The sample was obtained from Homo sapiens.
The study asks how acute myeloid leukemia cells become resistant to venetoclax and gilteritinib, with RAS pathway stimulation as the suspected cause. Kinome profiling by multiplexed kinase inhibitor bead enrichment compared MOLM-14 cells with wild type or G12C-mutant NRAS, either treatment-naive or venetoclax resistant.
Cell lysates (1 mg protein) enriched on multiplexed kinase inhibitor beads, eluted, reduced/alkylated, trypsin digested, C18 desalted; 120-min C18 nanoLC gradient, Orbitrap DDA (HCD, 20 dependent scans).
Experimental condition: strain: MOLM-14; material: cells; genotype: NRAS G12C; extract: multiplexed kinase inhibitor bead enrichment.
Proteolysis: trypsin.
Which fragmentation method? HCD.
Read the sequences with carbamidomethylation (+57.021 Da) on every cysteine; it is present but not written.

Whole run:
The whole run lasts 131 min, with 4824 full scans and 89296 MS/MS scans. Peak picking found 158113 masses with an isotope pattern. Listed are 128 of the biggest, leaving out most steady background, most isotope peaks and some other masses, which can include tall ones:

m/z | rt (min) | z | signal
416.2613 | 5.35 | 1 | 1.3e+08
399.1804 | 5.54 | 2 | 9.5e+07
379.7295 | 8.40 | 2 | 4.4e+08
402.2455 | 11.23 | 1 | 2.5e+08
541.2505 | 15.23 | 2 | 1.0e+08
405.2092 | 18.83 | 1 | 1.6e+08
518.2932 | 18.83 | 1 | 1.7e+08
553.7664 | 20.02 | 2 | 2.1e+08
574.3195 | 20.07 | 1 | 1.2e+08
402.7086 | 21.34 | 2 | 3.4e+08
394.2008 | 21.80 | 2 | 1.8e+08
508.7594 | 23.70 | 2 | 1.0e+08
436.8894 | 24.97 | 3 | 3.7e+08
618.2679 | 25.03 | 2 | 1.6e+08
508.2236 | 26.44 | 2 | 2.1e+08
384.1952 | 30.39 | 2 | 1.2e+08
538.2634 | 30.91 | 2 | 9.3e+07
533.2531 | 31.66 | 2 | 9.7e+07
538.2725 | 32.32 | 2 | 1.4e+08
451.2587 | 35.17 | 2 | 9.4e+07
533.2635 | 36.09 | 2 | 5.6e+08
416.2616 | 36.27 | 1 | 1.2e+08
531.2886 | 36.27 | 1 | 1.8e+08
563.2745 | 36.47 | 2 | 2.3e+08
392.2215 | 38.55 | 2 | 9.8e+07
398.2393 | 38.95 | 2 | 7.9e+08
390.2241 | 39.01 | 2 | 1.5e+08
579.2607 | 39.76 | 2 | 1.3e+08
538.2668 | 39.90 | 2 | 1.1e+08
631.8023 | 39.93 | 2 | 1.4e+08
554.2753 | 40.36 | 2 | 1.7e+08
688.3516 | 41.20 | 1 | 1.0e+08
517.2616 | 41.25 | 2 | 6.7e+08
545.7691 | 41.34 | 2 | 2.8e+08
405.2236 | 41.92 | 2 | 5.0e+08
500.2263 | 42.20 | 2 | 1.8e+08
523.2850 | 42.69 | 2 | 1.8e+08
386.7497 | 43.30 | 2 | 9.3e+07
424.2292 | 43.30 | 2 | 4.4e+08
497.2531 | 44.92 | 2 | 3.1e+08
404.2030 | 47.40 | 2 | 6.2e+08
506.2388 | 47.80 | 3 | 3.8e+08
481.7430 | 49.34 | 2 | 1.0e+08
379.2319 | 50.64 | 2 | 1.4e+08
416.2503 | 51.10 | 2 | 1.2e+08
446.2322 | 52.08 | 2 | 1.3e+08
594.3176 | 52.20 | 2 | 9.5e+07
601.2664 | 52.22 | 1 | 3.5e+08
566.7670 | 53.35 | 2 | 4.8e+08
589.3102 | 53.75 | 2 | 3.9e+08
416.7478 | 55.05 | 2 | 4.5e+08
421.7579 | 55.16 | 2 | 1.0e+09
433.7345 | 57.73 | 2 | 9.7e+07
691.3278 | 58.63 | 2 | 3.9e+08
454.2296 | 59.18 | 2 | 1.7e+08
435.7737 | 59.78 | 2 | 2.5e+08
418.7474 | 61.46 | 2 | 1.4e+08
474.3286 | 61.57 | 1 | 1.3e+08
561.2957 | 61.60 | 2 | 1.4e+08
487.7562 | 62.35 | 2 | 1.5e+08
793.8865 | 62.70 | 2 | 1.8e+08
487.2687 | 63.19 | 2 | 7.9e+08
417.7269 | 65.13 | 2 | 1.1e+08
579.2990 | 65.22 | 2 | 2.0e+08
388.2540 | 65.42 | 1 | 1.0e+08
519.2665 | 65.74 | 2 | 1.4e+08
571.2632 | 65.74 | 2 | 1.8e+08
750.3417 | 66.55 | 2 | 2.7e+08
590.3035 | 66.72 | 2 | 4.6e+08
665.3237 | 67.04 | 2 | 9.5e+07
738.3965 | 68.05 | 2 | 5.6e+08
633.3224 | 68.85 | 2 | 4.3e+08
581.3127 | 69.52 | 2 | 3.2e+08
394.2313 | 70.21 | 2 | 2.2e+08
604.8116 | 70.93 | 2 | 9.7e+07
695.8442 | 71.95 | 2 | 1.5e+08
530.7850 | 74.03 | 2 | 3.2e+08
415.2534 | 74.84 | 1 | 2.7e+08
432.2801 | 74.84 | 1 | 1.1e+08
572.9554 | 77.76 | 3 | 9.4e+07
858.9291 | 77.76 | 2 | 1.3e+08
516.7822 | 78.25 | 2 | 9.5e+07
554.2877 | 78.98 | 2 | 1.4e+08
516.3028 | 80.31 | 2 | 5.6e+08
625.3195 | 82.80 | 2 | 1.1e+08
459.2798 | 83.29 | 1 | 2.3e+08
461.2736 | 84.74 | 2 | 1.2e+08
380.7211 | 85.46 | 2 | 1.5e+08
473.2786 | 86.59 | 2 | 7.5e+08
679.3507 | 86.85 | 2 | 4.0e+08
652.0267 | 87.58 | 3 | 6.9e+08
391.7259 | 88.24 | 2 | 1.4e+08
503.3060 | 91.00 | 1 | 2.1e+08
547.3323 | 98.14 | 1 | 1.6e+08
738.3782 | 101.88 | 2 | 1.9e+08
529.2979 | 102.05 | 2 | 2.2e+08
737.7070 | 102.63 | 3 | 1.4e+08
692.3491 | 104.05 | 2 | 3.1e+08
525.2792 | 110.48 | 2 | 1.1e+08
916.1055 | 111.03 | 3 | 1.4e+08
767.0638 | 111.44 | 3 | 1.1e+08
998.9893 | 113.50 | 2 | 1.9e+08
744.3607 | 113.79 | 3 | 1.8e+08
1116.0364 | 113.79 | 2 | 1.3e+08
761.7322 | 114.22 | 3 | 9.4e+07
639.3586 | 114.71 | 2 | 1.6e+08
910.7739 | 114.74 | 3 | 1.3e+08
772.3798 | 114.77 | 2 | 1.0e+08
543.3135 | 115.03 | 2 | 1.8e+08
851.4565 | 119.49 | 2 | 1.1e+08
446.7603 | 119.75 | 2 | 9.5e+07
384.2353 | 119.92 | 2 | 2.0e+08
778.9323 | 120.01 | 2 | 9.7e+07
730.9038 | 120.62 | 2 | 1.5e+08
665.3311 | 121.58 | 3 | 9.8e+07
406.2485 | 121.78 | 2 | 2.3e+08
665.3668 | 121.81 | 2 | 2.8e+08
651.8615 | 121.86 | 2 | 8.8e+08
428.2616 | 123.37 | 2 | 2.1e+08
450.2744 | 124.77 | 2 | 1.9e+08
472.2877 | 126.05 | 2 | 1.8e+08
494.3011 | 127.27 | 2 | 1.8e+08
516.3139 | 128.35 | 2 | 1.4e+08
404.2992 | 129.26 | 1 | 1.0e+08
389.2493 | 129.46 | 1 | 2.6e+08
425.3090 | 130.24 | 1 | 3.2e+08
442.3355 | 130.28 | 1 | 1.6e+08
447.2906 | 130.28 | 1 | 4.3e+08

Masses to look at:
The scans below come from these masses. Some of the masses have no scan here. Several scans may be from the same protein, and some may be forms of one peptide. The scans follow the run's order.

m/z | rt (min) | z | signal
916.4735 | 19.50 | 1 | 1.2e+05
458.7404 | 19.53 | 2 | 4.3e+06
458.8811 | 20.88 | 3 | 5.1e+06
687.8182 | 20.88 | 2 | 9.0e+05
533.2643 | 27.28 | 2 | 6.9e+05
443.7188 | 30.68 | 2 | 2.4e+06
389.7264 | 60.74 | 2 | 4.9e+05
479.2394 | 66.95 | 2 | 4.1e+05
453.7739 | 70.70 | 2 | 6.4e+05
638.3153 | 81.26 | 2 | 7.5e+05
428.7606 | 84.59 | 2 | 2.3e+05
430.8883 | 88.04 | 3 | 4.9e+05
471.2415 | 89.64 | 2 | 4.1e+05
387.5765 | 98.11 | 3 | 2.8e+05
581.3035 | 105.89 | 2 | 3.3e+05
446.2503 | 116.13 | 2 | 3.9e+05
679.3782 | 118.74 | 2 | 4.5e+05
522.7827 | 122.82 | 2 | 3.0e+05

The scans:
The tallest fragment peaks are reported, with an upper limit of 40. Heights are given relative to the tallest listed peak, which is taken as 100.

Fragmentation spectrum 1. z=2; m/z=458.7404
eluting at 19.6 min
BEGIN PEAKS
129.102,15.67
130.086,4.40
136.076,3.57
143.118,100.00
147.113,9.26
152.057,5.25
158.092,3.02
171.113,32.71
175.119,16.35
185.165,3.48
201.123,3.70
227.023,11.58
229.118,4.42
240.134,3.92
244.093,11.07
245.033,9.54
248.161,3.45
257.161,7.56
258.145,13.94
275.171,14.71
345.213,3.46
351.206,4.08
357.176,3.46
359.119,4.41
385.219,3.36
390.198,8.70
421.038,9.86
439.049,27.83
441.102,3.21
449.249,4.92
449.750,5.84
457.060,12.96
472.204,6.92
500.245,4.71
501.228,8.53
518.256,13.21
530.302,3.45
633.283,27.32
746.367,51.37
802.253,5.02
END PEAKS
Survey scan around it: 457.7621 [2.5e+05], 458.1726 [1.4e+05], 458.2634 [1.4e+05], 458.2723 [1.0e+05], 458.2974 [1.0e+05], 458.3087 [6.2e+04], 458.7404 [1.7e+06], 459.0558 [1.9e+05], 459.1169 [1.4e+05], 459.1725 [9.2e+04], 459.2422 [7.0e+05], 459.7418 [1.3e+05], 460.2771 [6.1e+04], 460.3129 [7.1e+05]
Fragment annotation: 147.113 = y1+ | 275.171 = y2+ | 390.198 = y3+ | 518.256 = y4+ | 633.283 = y5+ | 746.367 = y6+ | 171.113 = b2+ | 129.102 = y1-H2O+ | 130.086 = y1-NH3+ | 257.161 = y2-H2O+ | 258.145 = y2-NH3+ | 500.245 = y4-H2O+ | 501.228 = y4-NH3+ | 143.118 = a2+ | 201.123 = int. LD-CO | 229.118 = int. LD | 244.093 = int. DQ | 357.176 = int. LDQ | 359.119 = int. DQD | 472.204 = int. LDQD
Interpretation: AVLDQDQK, high, 99%
Protein: Adenosine kinase (ADK, P55263)

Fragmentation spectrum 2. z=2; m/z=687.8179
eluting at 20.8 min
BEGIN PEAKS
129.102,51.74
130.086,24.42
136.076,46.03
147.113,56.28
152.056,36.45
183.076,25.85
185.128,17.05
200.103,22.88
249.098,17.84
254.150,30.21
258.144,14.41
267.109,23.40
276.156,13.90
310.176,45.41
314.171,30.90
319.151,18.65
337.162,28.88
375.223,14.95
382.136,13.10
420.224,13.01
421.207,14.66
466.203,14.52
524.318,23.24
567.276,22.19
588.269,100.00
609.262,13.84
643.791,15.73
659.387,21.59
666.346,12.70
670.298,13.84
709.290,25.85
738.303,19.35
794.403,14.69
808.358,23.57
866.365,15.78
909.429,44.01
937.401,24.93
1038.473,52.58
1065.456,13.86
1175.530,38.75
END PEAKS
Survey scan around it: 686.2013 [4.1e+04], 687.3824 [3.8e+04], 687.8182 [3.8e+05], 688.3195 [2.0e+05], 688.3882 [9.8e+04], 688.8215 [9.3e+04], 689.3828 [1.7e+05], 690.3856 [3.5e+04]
Fragment annotation: 147.113 = y1+ | 310.176 = y2+ | 567.276 = y4+ | 666.346 = y5+ | 794.403 = y6+ | 909.429 = y7+ | 1038.473 = y8+ | 1175.530 = y9+ | 588.269 = y9++ | 200.103 = b2+ | 337.162 = b3+ | 466.203 = b4+ | 709.290 = b6+ | 808.358 = b7+ | 937.401 = b8+ | 1065.456 = b9+ | 129.102 = y1-H2O+ | 130.086 = y1-NH3+ | 420.224 = y3-H2O+ | 421.207 = y3-NH3+ | 643.791 = y10-NH3++ | 183.076 = b2-NH3+ | 319.151 = b3-H2O+ | 249.098 = int. HE-H2O | 267.109 = int. HE | 382.136 = int. HED | 136.076 = imm. Y
Interpretation: AQHEDQVEQYK, high, 99%
Protein: Prelamin-A/C (LMNA, P02545)

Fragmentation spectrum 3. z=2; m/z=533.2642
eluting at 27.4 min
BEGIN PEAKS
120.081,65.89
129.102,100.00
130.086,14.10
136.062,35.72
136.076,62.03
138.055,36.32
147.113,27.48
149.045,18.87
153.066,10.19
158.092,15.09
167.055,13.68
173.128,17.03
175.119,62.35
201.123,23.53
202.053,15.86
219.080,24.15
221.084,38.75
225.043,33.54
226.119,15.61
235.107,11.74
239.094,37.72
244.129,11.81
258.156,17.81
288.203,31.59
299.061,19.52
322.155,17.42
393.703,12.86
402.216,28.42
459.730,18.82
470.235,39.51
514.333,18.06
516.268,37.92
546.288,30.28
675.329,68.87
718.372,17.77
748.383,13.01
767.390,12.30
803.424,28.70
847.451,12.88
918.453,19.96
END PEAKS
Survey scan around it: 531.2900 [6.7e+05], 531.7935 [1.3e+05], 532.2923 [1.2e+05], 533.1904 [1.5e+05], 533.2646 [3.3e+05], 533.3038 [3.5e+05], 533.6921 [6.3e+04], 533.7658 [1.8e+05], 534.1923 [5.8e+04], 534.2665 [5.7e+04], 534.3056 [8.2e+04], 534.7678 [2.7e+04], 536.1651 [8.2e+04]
Fragment annotation: 175.119 = y1+ | 288.203 = y2+ | 546.288 = y4+ | 675.329 = y5+ | 803.424 = y6+ | 402.216 = y6++ | 918.453 = y7+ | 459.730 = y7++ | 158.092 = y1-NH3+ | 393.703 = y6-NH3++ | 235.107 = a2+ | 120.081 = imm. F
Interpretation: FDKEEEIR, fairly high, 90%

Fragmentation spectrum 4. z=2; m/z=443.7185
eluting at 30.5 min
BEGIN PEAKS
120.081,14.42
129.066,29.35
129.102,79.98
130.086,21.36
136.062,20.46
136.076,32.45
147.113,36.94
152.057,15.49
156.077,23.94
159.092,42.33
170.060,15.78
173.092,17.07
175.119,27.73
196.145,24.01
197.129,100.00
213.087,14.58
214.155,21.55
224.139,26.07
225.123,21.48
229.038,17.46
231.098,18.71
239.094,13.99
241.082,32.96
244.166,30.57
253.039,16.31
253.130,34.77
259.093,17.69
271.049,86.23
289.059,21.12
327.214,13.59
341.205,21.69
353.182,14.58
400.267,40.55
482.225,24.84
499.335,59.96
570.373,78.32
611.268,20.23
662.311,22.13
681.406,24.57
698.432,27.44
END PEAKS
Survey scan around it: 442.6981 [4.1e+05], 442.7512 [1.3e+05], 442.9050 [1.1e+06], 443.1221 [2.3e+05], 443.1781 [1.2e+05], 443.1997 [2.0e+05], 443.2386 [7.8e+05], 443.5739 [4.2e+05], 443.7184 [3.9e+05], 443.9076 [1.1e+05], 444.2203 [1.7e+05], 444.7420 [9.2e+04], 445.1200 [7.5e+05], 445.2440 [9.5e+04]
Fragment annotation: -
Interpretation: no reliable match

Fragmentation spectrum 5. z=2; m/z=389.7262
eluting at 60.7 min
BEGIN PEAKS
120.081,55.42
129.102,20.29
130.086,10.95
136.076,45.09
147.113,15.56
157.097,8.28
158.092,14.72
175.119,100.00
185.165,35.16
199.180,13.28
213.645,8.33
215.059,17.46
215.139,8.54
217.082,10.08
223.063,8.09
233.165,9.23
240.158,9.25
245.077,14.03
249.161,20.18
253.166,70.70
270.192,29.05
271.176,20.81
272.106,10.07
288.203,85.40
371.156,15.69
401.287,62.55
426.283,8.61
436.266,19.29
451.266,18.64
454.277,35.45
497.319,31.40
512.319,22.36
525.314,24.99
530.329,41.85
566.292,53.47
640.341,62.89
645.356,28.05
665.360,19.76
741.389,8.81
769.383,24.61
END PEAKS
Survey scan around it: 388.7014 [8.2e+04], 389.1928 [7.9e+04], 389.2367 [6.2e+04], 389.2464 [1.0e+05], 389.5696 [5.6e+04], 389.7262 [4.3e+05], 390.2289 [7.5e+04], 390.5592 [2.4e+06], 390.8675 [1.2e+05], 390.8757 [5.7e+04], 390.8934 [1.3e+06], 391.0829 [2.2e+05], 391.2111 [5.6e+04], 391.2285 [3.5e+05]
Fragment annotation: 147.113 = y1+ | 566.292 = y5+ | 665.360 = y6+ | 129.102 = y1-H2O+ | 130.086 = y1-NH3+ | 185.165 = a2+ | 120.081 = imm. F
Interpretation: IVGTFNK, fairly high, 95%
Protein: A disintegrin and metalloproteinase with thrombospondin motifs 5 (ADAMTS5, Q9UNA0)
Likely also present: LRPSADELLR (3+), giving 175.119 = y1+ | 270.192 = b2+ | 288.203 = y2+ | 401.287 = y3+ | 454.277 = b4+ | 525.314 = b5+ | 530.329 = y4+ | 640.341 = b6+ | 645.356 = y5+ | 769.383 = b7+

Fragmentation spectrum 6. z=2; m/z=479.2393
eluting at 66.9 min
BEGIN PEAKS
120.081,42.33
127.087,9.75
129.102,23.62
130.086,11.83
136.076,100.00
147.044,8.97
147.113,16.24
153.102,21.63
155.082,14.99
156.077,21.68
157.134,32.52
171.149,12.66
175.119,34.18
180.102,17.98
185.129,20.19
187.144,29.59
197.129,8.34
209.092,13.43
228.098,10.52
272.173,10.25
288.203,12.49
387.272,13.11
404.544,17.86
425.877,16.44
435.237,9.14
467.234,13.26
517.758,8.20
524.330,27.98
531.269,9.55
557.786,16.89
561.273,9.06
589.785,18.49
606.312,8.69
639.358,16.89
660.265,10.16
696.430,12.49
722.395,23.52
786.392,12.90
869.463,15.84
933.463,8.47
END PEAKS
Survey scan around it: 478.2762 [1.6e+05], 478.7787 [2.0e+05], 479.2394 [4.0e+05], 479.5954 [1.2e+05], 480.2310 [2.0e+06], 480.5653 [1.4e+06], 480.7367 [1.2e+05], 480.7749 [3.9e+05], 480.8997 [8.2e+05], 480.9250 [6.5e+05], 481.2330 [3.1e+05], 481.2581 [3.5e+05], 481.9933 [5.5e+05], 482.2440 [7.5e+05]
Fragment annotation: 156.077 = y1+ | 660.265 = y5+ | 185.129 = b2+ | 157.134 = a2+
Interpretation: LALDM(+15.99)EIH, low, 55%
Protein: Prelamin-A/C (LMNA, P02545), if the peptide is right

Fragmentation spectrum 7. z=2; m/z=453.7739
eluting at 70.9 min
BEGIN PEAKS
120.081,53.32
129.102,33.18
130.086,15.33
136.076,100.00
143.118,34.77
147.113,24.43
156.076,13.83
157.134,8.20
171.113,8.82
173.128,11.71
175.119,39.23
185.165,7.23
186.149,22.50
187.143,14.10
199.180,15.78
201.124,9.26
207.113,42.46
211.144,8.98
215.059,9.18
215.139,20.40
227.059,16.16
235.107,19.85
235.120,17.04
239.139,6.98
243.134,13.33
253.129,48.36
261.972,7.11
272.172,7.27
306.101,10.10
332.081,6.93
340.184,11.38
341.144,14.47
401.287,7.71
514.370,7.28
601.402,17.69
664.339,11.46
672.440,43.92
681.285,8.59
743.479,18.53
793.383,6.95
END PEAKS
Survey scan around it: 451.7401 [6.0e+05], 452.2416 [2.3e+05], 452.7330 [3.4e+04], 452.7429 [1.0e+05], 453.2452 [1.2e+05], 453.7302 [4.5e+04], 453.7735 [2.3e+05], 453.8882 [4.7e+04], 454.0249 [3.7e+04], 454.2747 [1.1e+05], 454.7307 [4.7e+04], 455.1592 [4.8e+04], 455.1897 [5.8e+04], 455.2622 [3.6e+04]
Fragment annotation: 175.119 = y1+ | 401.287 = y3+ | 514.370 = y4+ | 601.402 = y5+ | 672.440 = y6+ | 743.479 = y7+ | 235.107 = b2+ | 207.113 = a2+ | 136.076 = imm. Y
Interpretation: YAASIIIR, high, 99%
Protein: Adenosine kinase (ADK, P55263)

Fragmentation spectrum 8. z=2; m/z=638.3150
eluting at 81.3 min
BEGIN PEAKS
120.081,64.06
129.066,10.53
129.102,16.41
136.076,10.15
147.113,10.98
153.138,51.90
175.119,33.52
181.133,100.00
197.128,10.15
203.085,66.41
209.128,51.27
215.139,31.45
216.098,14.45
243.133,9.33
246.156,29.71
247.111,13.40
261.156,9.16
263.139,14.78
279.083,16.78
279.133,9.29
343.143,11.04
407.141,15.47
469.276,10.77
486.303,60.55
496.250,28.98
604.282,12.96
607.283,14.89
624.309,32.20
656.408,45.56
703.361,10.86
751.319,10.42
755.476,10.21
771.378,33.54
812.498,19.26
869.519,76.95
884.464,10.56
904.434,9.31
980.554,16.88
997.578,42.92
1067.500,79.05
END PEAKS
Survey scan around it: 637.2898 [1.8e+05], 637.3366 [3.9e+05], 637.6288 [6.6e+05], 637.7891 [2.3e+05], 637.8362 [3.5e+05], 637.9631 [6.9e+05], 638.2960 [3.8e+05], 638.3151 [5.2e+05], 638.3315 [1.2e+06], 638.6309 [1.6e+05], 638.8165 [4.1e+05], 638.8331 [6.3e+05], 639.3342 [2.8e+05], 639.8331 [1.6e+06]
Fragment annotation: -
Interpretation: unassigned
Part of the spectrum fits: M(+15.99)MQGGVGIPTIR (2+), giving 175.119 = y1+ | 279.083 = b2+ | 407.141 = b3+ | 486.303 = y4+ | 656.408 = y6+ | 755.476 = y7+ | 812.498 = y8+ | 869.519 = y9+ | 997.578 = y10+

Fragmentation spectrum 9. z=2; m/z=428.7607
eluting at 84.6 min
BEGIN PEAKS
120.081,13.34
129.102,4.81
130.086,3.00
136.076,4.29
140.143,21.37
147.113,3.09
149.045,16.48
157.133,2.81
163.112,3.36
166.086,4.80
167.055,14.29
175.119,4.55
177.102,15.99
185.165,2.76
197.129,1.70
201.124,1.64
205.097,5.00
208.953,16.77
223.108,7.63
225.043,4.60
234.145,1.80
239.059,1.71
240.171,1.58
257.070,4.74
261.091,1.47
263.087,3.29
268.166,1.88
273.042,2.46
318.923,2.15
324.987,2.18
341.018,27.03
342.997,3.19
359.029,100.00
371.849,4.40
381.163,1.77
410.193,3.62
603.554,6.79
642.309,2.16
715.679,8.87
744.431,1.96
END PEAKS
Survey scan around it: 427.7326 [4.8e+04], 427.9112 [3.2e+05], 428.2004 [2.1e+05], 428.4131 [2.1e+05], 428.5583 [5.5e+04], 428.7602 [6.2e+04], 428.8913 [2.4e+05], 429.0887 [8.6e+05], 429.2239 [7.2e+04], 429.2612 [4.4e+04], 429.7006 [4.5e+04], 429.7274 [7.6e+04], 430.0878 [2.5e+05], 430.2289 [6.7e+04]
Fragment annotation: 147.113 = y1+ | 234.145 = y2+ | 268.166 = b2+ | 129.102 = y1-H2O+ | 130.086 = y1-NH3+ | 240.171 = a2+
Interpretation: (+26.02)-LQLELSK, very low, 30%
Protein: Prelamin-A/C (LMNA, P02545) (or a close relative), if the peptide is right

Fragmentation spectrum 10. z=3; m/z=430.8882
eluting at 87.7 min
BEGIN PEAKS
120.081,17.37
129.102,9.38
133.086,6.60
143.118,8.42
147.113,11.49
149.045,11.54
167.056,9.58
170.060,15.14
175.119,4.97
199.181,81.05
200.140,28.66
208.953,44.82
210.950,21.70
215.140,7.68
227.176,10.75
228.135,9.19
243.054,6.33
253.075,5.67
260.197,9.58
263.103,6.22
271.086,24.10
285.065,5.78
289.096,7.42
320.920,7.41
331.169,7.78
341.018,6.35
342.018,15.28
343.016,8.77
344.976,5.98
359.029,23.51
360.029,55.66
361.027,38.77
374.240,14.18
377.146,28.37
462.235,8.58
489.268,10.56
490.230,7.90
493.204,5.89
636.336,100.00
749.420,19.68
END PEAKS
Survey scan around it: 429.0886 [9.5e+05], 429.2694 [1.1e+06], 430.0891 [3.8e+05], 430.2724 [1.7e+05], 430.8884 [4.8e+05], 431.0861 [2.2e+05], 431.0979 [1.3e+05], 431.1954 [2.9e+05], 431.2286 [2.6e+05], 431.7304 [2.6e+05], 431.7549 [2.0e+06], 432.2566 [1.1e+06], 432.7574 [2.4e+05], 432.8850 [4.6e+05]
Fragment annotation: -
Interpretation: no reliable match

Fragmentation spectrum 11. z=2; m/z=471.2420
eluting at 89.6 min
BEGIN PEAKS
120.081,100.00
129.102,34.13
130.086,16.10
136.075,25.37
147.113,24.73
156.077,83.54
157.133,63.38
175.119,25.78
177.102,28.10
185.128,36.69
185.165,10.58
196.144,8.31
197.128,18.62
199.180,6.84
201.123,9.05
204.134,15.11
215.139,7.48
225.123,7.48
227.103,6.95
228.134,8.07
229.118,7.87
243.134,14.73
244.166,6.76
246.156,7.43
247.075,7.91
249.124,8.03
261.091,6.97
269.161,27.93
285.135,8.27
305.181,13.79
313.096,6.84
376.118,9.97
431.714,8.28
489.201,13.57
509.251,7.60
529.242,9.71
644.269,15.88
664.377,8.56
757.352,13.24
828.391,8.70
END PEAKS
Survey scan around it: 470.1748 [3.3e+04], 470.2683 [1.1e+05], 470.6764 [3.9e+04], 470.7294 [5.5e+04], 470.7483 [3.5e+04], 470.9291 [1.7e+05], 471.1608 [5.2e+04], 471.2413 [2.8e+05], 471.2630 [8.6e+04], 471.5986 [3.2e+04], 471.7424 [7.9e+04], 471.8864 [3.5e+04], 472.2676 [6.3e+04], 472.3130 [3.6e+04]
Fragment annotation: 156.077 = y1+ | 269.161 = y2+ | 529.242 = y4+ | 644.269 = y5+ | 757.352 = y6+ | 828.391 = y7+ | 185.128 = b2+ | 157.133 = a2+ | 376.118 = int. DME | 489.201 = int. LDME
Interpretation: LALDMEIH, high, 99%
Protein: Prelamin-A/C (LMNA, P02545)

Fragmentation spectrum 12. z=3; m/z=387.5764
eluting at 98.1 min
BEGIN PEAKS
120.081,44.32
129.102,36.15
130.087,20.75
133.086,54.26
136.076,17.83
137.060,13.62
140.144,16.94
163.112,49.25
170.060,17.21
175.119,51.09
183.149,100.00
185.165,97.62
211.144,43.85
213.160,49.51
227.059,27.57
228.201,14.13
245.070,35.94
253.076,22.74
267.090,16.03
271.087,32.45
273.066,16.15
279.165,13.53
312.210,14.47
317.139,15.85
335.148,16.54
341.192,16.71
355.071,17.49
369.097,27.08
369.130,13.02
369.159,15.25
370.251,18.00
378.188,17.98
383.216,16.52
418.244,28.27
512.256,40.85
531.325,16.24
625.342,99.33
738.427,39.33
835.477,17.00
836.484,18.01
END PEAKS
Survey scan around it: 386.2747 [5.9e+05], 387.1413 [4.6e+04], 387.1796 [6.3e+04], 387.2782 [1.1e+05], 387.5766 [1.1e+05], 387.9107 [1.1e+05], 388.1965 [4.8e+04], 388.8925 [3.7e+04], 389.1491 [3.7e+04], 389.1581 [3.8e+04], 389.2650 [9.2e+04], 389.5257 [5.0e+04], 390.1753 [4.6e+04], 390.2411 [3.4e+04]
Fragment annotation: 175.119 = y1+ | 383.216 = y3+ | 512.256 = y4+ | 625.342 = y5+ | 738.427 = y6+ | 835.477 = y7+ | 418.244 = y7++ | 279.165 = y7+++ | 213.160 = b2+ | 185.165 = a2+ | 836.484 = y7+ 13C
Interpretation: LVIPILEAHR, high, 98%
Protein: Dedicator of cytokinesis protein 8 (DOCK8, Q8NF50)

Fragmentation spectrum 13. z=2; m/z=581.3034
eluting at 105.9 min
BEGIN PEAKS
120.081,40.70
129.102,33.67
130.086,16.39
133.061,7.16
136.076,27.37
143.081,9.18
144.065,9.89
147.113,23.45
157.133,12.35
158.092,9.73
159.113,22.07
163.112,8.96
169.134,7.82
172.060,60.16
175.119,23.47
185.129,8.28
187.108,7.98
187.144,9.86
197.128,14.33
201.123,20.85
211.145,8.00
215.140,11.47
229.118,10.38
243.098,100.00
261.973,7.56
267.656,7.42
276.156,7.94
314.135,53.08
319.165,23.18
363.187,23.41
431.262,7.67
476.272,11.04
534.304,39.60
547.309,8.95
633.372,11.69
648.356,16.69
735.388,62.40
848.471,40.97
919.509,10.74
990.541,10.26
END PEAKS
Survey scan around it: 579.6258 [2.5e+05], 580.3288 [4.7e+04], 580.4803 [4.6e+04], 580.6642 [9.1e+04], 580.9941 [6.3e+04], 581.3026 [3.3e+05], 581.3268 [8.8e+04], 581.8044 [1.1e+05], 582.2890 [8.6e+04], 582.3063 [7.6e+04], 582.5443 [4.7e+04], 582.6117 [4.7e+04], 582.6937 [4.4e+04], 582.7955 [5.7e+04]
Fragment annotation: 147.113 = y1+ | 276.156 = y2+ | 363.187 = y3+ | 476.272 = y4+ | 547.309 = y5+ | 648.356 = y6+ | 735.388 = y7+ | 848.471 = y8+ | 919.509 = y9+ | 990.541 = y10+ | 172.060 = b1+ | 243.098 = b2+ | 314.135 = b3+ | 129.102 = y1-H2O+ | 130.086 = y1-NH3+ | 144.065 = a1+ | 143.081 = int. AA | 157.133 = int. AL-CO | 185.129 = int. AL | 201.123 = int. LS
Interpretation: (+42.01)-EAALSTALSEK, fairly high, 90%
Protein: Prelamin-A/C (LMNA, P02545)

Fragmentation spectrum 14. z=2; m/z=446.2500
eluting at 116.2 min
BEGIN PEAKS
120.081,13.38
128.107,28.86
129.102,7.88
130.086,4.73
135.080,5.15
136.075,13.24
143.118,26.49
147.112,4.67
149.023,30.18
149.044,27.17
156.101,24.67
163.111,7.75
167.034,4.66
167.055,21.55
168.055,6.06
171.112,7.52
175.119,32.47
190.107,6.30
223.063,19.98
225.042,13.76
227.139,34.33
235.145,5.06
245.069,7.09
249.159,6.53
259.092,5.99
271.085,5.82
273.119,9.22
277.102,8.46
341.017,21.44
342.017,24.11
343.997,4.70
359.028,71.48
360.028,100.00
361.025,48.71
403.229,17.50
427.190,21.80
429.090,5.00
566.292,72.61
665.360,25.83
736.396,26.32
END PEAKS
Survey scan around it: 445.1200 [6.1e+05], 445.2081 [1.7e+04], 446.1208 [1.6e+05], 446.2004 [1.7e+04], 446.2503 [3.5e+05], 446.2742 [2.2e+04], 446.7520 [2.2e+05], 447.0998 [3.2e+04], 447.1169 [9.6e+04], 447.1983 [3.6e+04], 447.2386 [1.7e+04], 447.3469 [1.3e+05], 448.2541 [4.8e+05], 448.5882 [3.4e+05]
Fragment annotation: 175.119 = y1+ | 403.229 = y3+ | 566.292 = y4+ | 665.360 = y5+ | 736.396 = y6+ | 156.101 = b1+ | 227.139 = b2+ | 273.119 = y2-NH3+ | 128.107 = a1+ | 136.075 = imm. Y
Interpretation: (+42.01)-LAVYIDR, fairly high, 90%
Protein: Prelamin-A/C (LMNA, P02545)

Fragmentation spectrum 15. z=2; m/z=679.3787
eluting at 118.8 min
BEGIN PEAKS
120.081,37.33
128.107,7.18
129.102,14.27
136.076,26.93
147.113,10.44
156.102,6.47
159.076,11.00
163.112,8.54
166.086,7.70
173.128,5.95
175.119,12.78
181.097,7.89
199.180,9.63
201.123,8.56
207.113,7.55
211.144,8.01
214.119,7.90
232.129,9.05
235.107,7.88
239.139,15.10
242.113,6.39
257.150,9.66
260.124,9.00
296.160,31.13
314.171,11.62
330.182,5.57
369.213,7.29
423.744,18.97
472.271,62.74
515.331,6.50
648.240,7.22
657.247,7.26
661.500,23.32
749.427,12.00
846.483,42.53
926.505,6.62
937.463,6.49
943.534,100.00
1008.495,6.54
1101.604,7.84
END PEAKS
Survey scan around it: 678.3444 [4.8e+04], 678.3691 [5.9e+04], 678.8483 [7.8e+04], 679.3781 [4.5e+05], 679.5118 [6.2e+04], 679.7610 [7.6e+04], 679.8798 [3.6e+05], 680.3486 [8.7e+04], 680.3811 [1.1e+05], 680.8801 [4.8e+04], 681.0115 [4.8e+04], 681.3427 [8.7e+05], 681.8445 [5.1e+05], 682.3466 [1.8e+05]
Fragment annotation: 175.119 = y1+ | 515.331 = y4+ | 749.427 = y6+ | 846.483 = y7+ | 423.744 = y7++ | 943.534 = y8+ | 472.271 = y8++ | 1101.604 = y10+ | 156.102 = b1+ | 257.150 = b2+ | 314.171 = b3+ | 926.505 = y8-NH3+ | 239.139 = b2-H2O+ | 296.160 = b3-H2O+ | 128.107 = a1+ | 159.076 = int. TG | 207.113 = int. AY-CO | 235.107 = int. AY | 242.113 = int. TGT-H2O | 260.124 = int. TGT | 136.076 = imm. Y
Interpretation: (+42.01)-LTGTPPAYLINR, fairly high, 90%
Protein: Isoform CSBP1 of Mitogen-activated protein kinase 14 (MAPK14, Q16539-2)

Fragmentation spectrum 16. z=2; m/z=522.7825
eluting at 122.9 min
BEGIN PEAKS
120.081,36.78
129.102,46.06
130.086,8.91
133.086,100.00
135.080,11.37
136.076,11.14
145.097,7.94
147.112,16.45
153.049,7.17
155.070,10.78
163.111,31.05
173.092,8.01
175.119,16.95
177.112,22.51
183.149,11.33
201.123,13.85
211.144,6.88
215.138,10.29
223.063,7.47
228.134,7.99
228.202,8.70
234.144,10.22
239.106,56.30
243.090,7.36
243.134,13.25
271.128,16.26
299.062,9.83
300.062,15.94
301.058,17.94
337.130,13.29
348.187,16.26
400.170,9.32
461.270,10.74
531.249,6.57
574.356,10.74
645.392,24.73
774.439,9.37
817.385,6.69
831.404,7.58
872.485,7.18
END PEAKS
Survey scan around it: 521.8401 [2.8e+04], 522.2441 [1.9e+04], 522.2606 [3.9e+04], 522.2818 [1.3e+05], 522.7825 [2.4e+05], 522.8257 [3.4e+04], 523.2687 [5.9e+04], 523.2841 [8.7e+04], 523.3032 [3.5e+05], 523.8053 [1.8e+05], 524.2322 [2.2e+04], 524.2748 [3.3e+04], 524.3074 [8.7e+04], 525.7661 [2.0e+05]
Fragment annotation: 147.112 = y1+ | 234.144 = y2+ | 348.187 = y3+ | 461.270 = y4+ | 574.356 = y5+ | 645.392 = y6+ | 774.439 = y7+ | 271.128 = b2+ | 400.170 = b3+ | 129.102 = y1-H2O+ | 130.086 = y1-NH3+ | 243.134 = a2+
Interpretation: (+42.01)-DLEALLNSK, medium, 80%
Protein: Prelamin-A/C (LMNA, P02545), if the peptide is right

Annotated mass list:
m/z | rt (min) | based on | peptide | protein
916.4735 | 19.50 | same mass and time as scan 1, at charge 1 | AVLDQDQK | ADK
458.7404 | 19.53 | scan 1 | AVLDQDQK | ADK
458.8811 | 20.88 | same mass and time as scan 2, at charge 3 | AQHEDQVEQYK | LMNA
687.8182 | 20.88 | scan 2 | AQHEDQVEQYK | LMNA
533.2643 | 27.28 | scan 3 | FDKEEEIR | -
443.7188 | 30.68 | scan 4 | unassigned | -
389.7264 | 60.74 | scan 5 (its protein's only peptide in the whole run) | IVGTFNK | ADAMTS5 (rests on one peptide)
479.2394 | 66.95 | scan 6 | LALDM(+15.99)EIH (uncertain) | LMNA, if the peptide is right
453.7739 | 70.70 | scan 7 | YAASIIIR | ADK
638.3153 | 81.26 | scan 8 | unassigned | -
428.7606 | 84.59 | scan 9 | (+26.02)-LQLELSK (only a guess) | LMNA (or a close relative), if the peptide is right
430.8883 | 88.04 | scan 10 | unassigned | -
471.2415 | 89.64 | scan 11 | LALDMEIH | LMNA
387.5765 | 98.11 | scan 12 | LVIPILEAHR | DOCK8
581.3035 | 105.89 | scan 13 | (+42.01)-EAALSTALSEK | LMNA
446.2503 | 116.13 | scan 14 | (+42.01)-LAVYIDR | LMNA
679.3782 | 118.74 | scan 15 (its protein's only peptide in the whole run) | (+42.01)-LTGTPPAYLINR | MAPK14 (rests on one peptide)
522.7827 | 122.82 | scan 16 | (+42.01)-DLEALLNSK (uncertain) | LMNA, if the peptide is right

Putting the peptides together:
- Scans 1 and 7: 2 peptides of Adenosine kinase (ADK, P55263). These scans cover residues 300-307 and 342-349 of its 362 residues.
- Scans 2, 11, 13 and 14: 4 peptides of Prelamin-A/C (LMNA, P02545). These scans cover residues 42-48, 145-155, 250-260 and 367-374 of its 664 residues. Scans 6, 9 and 16 may belong here too.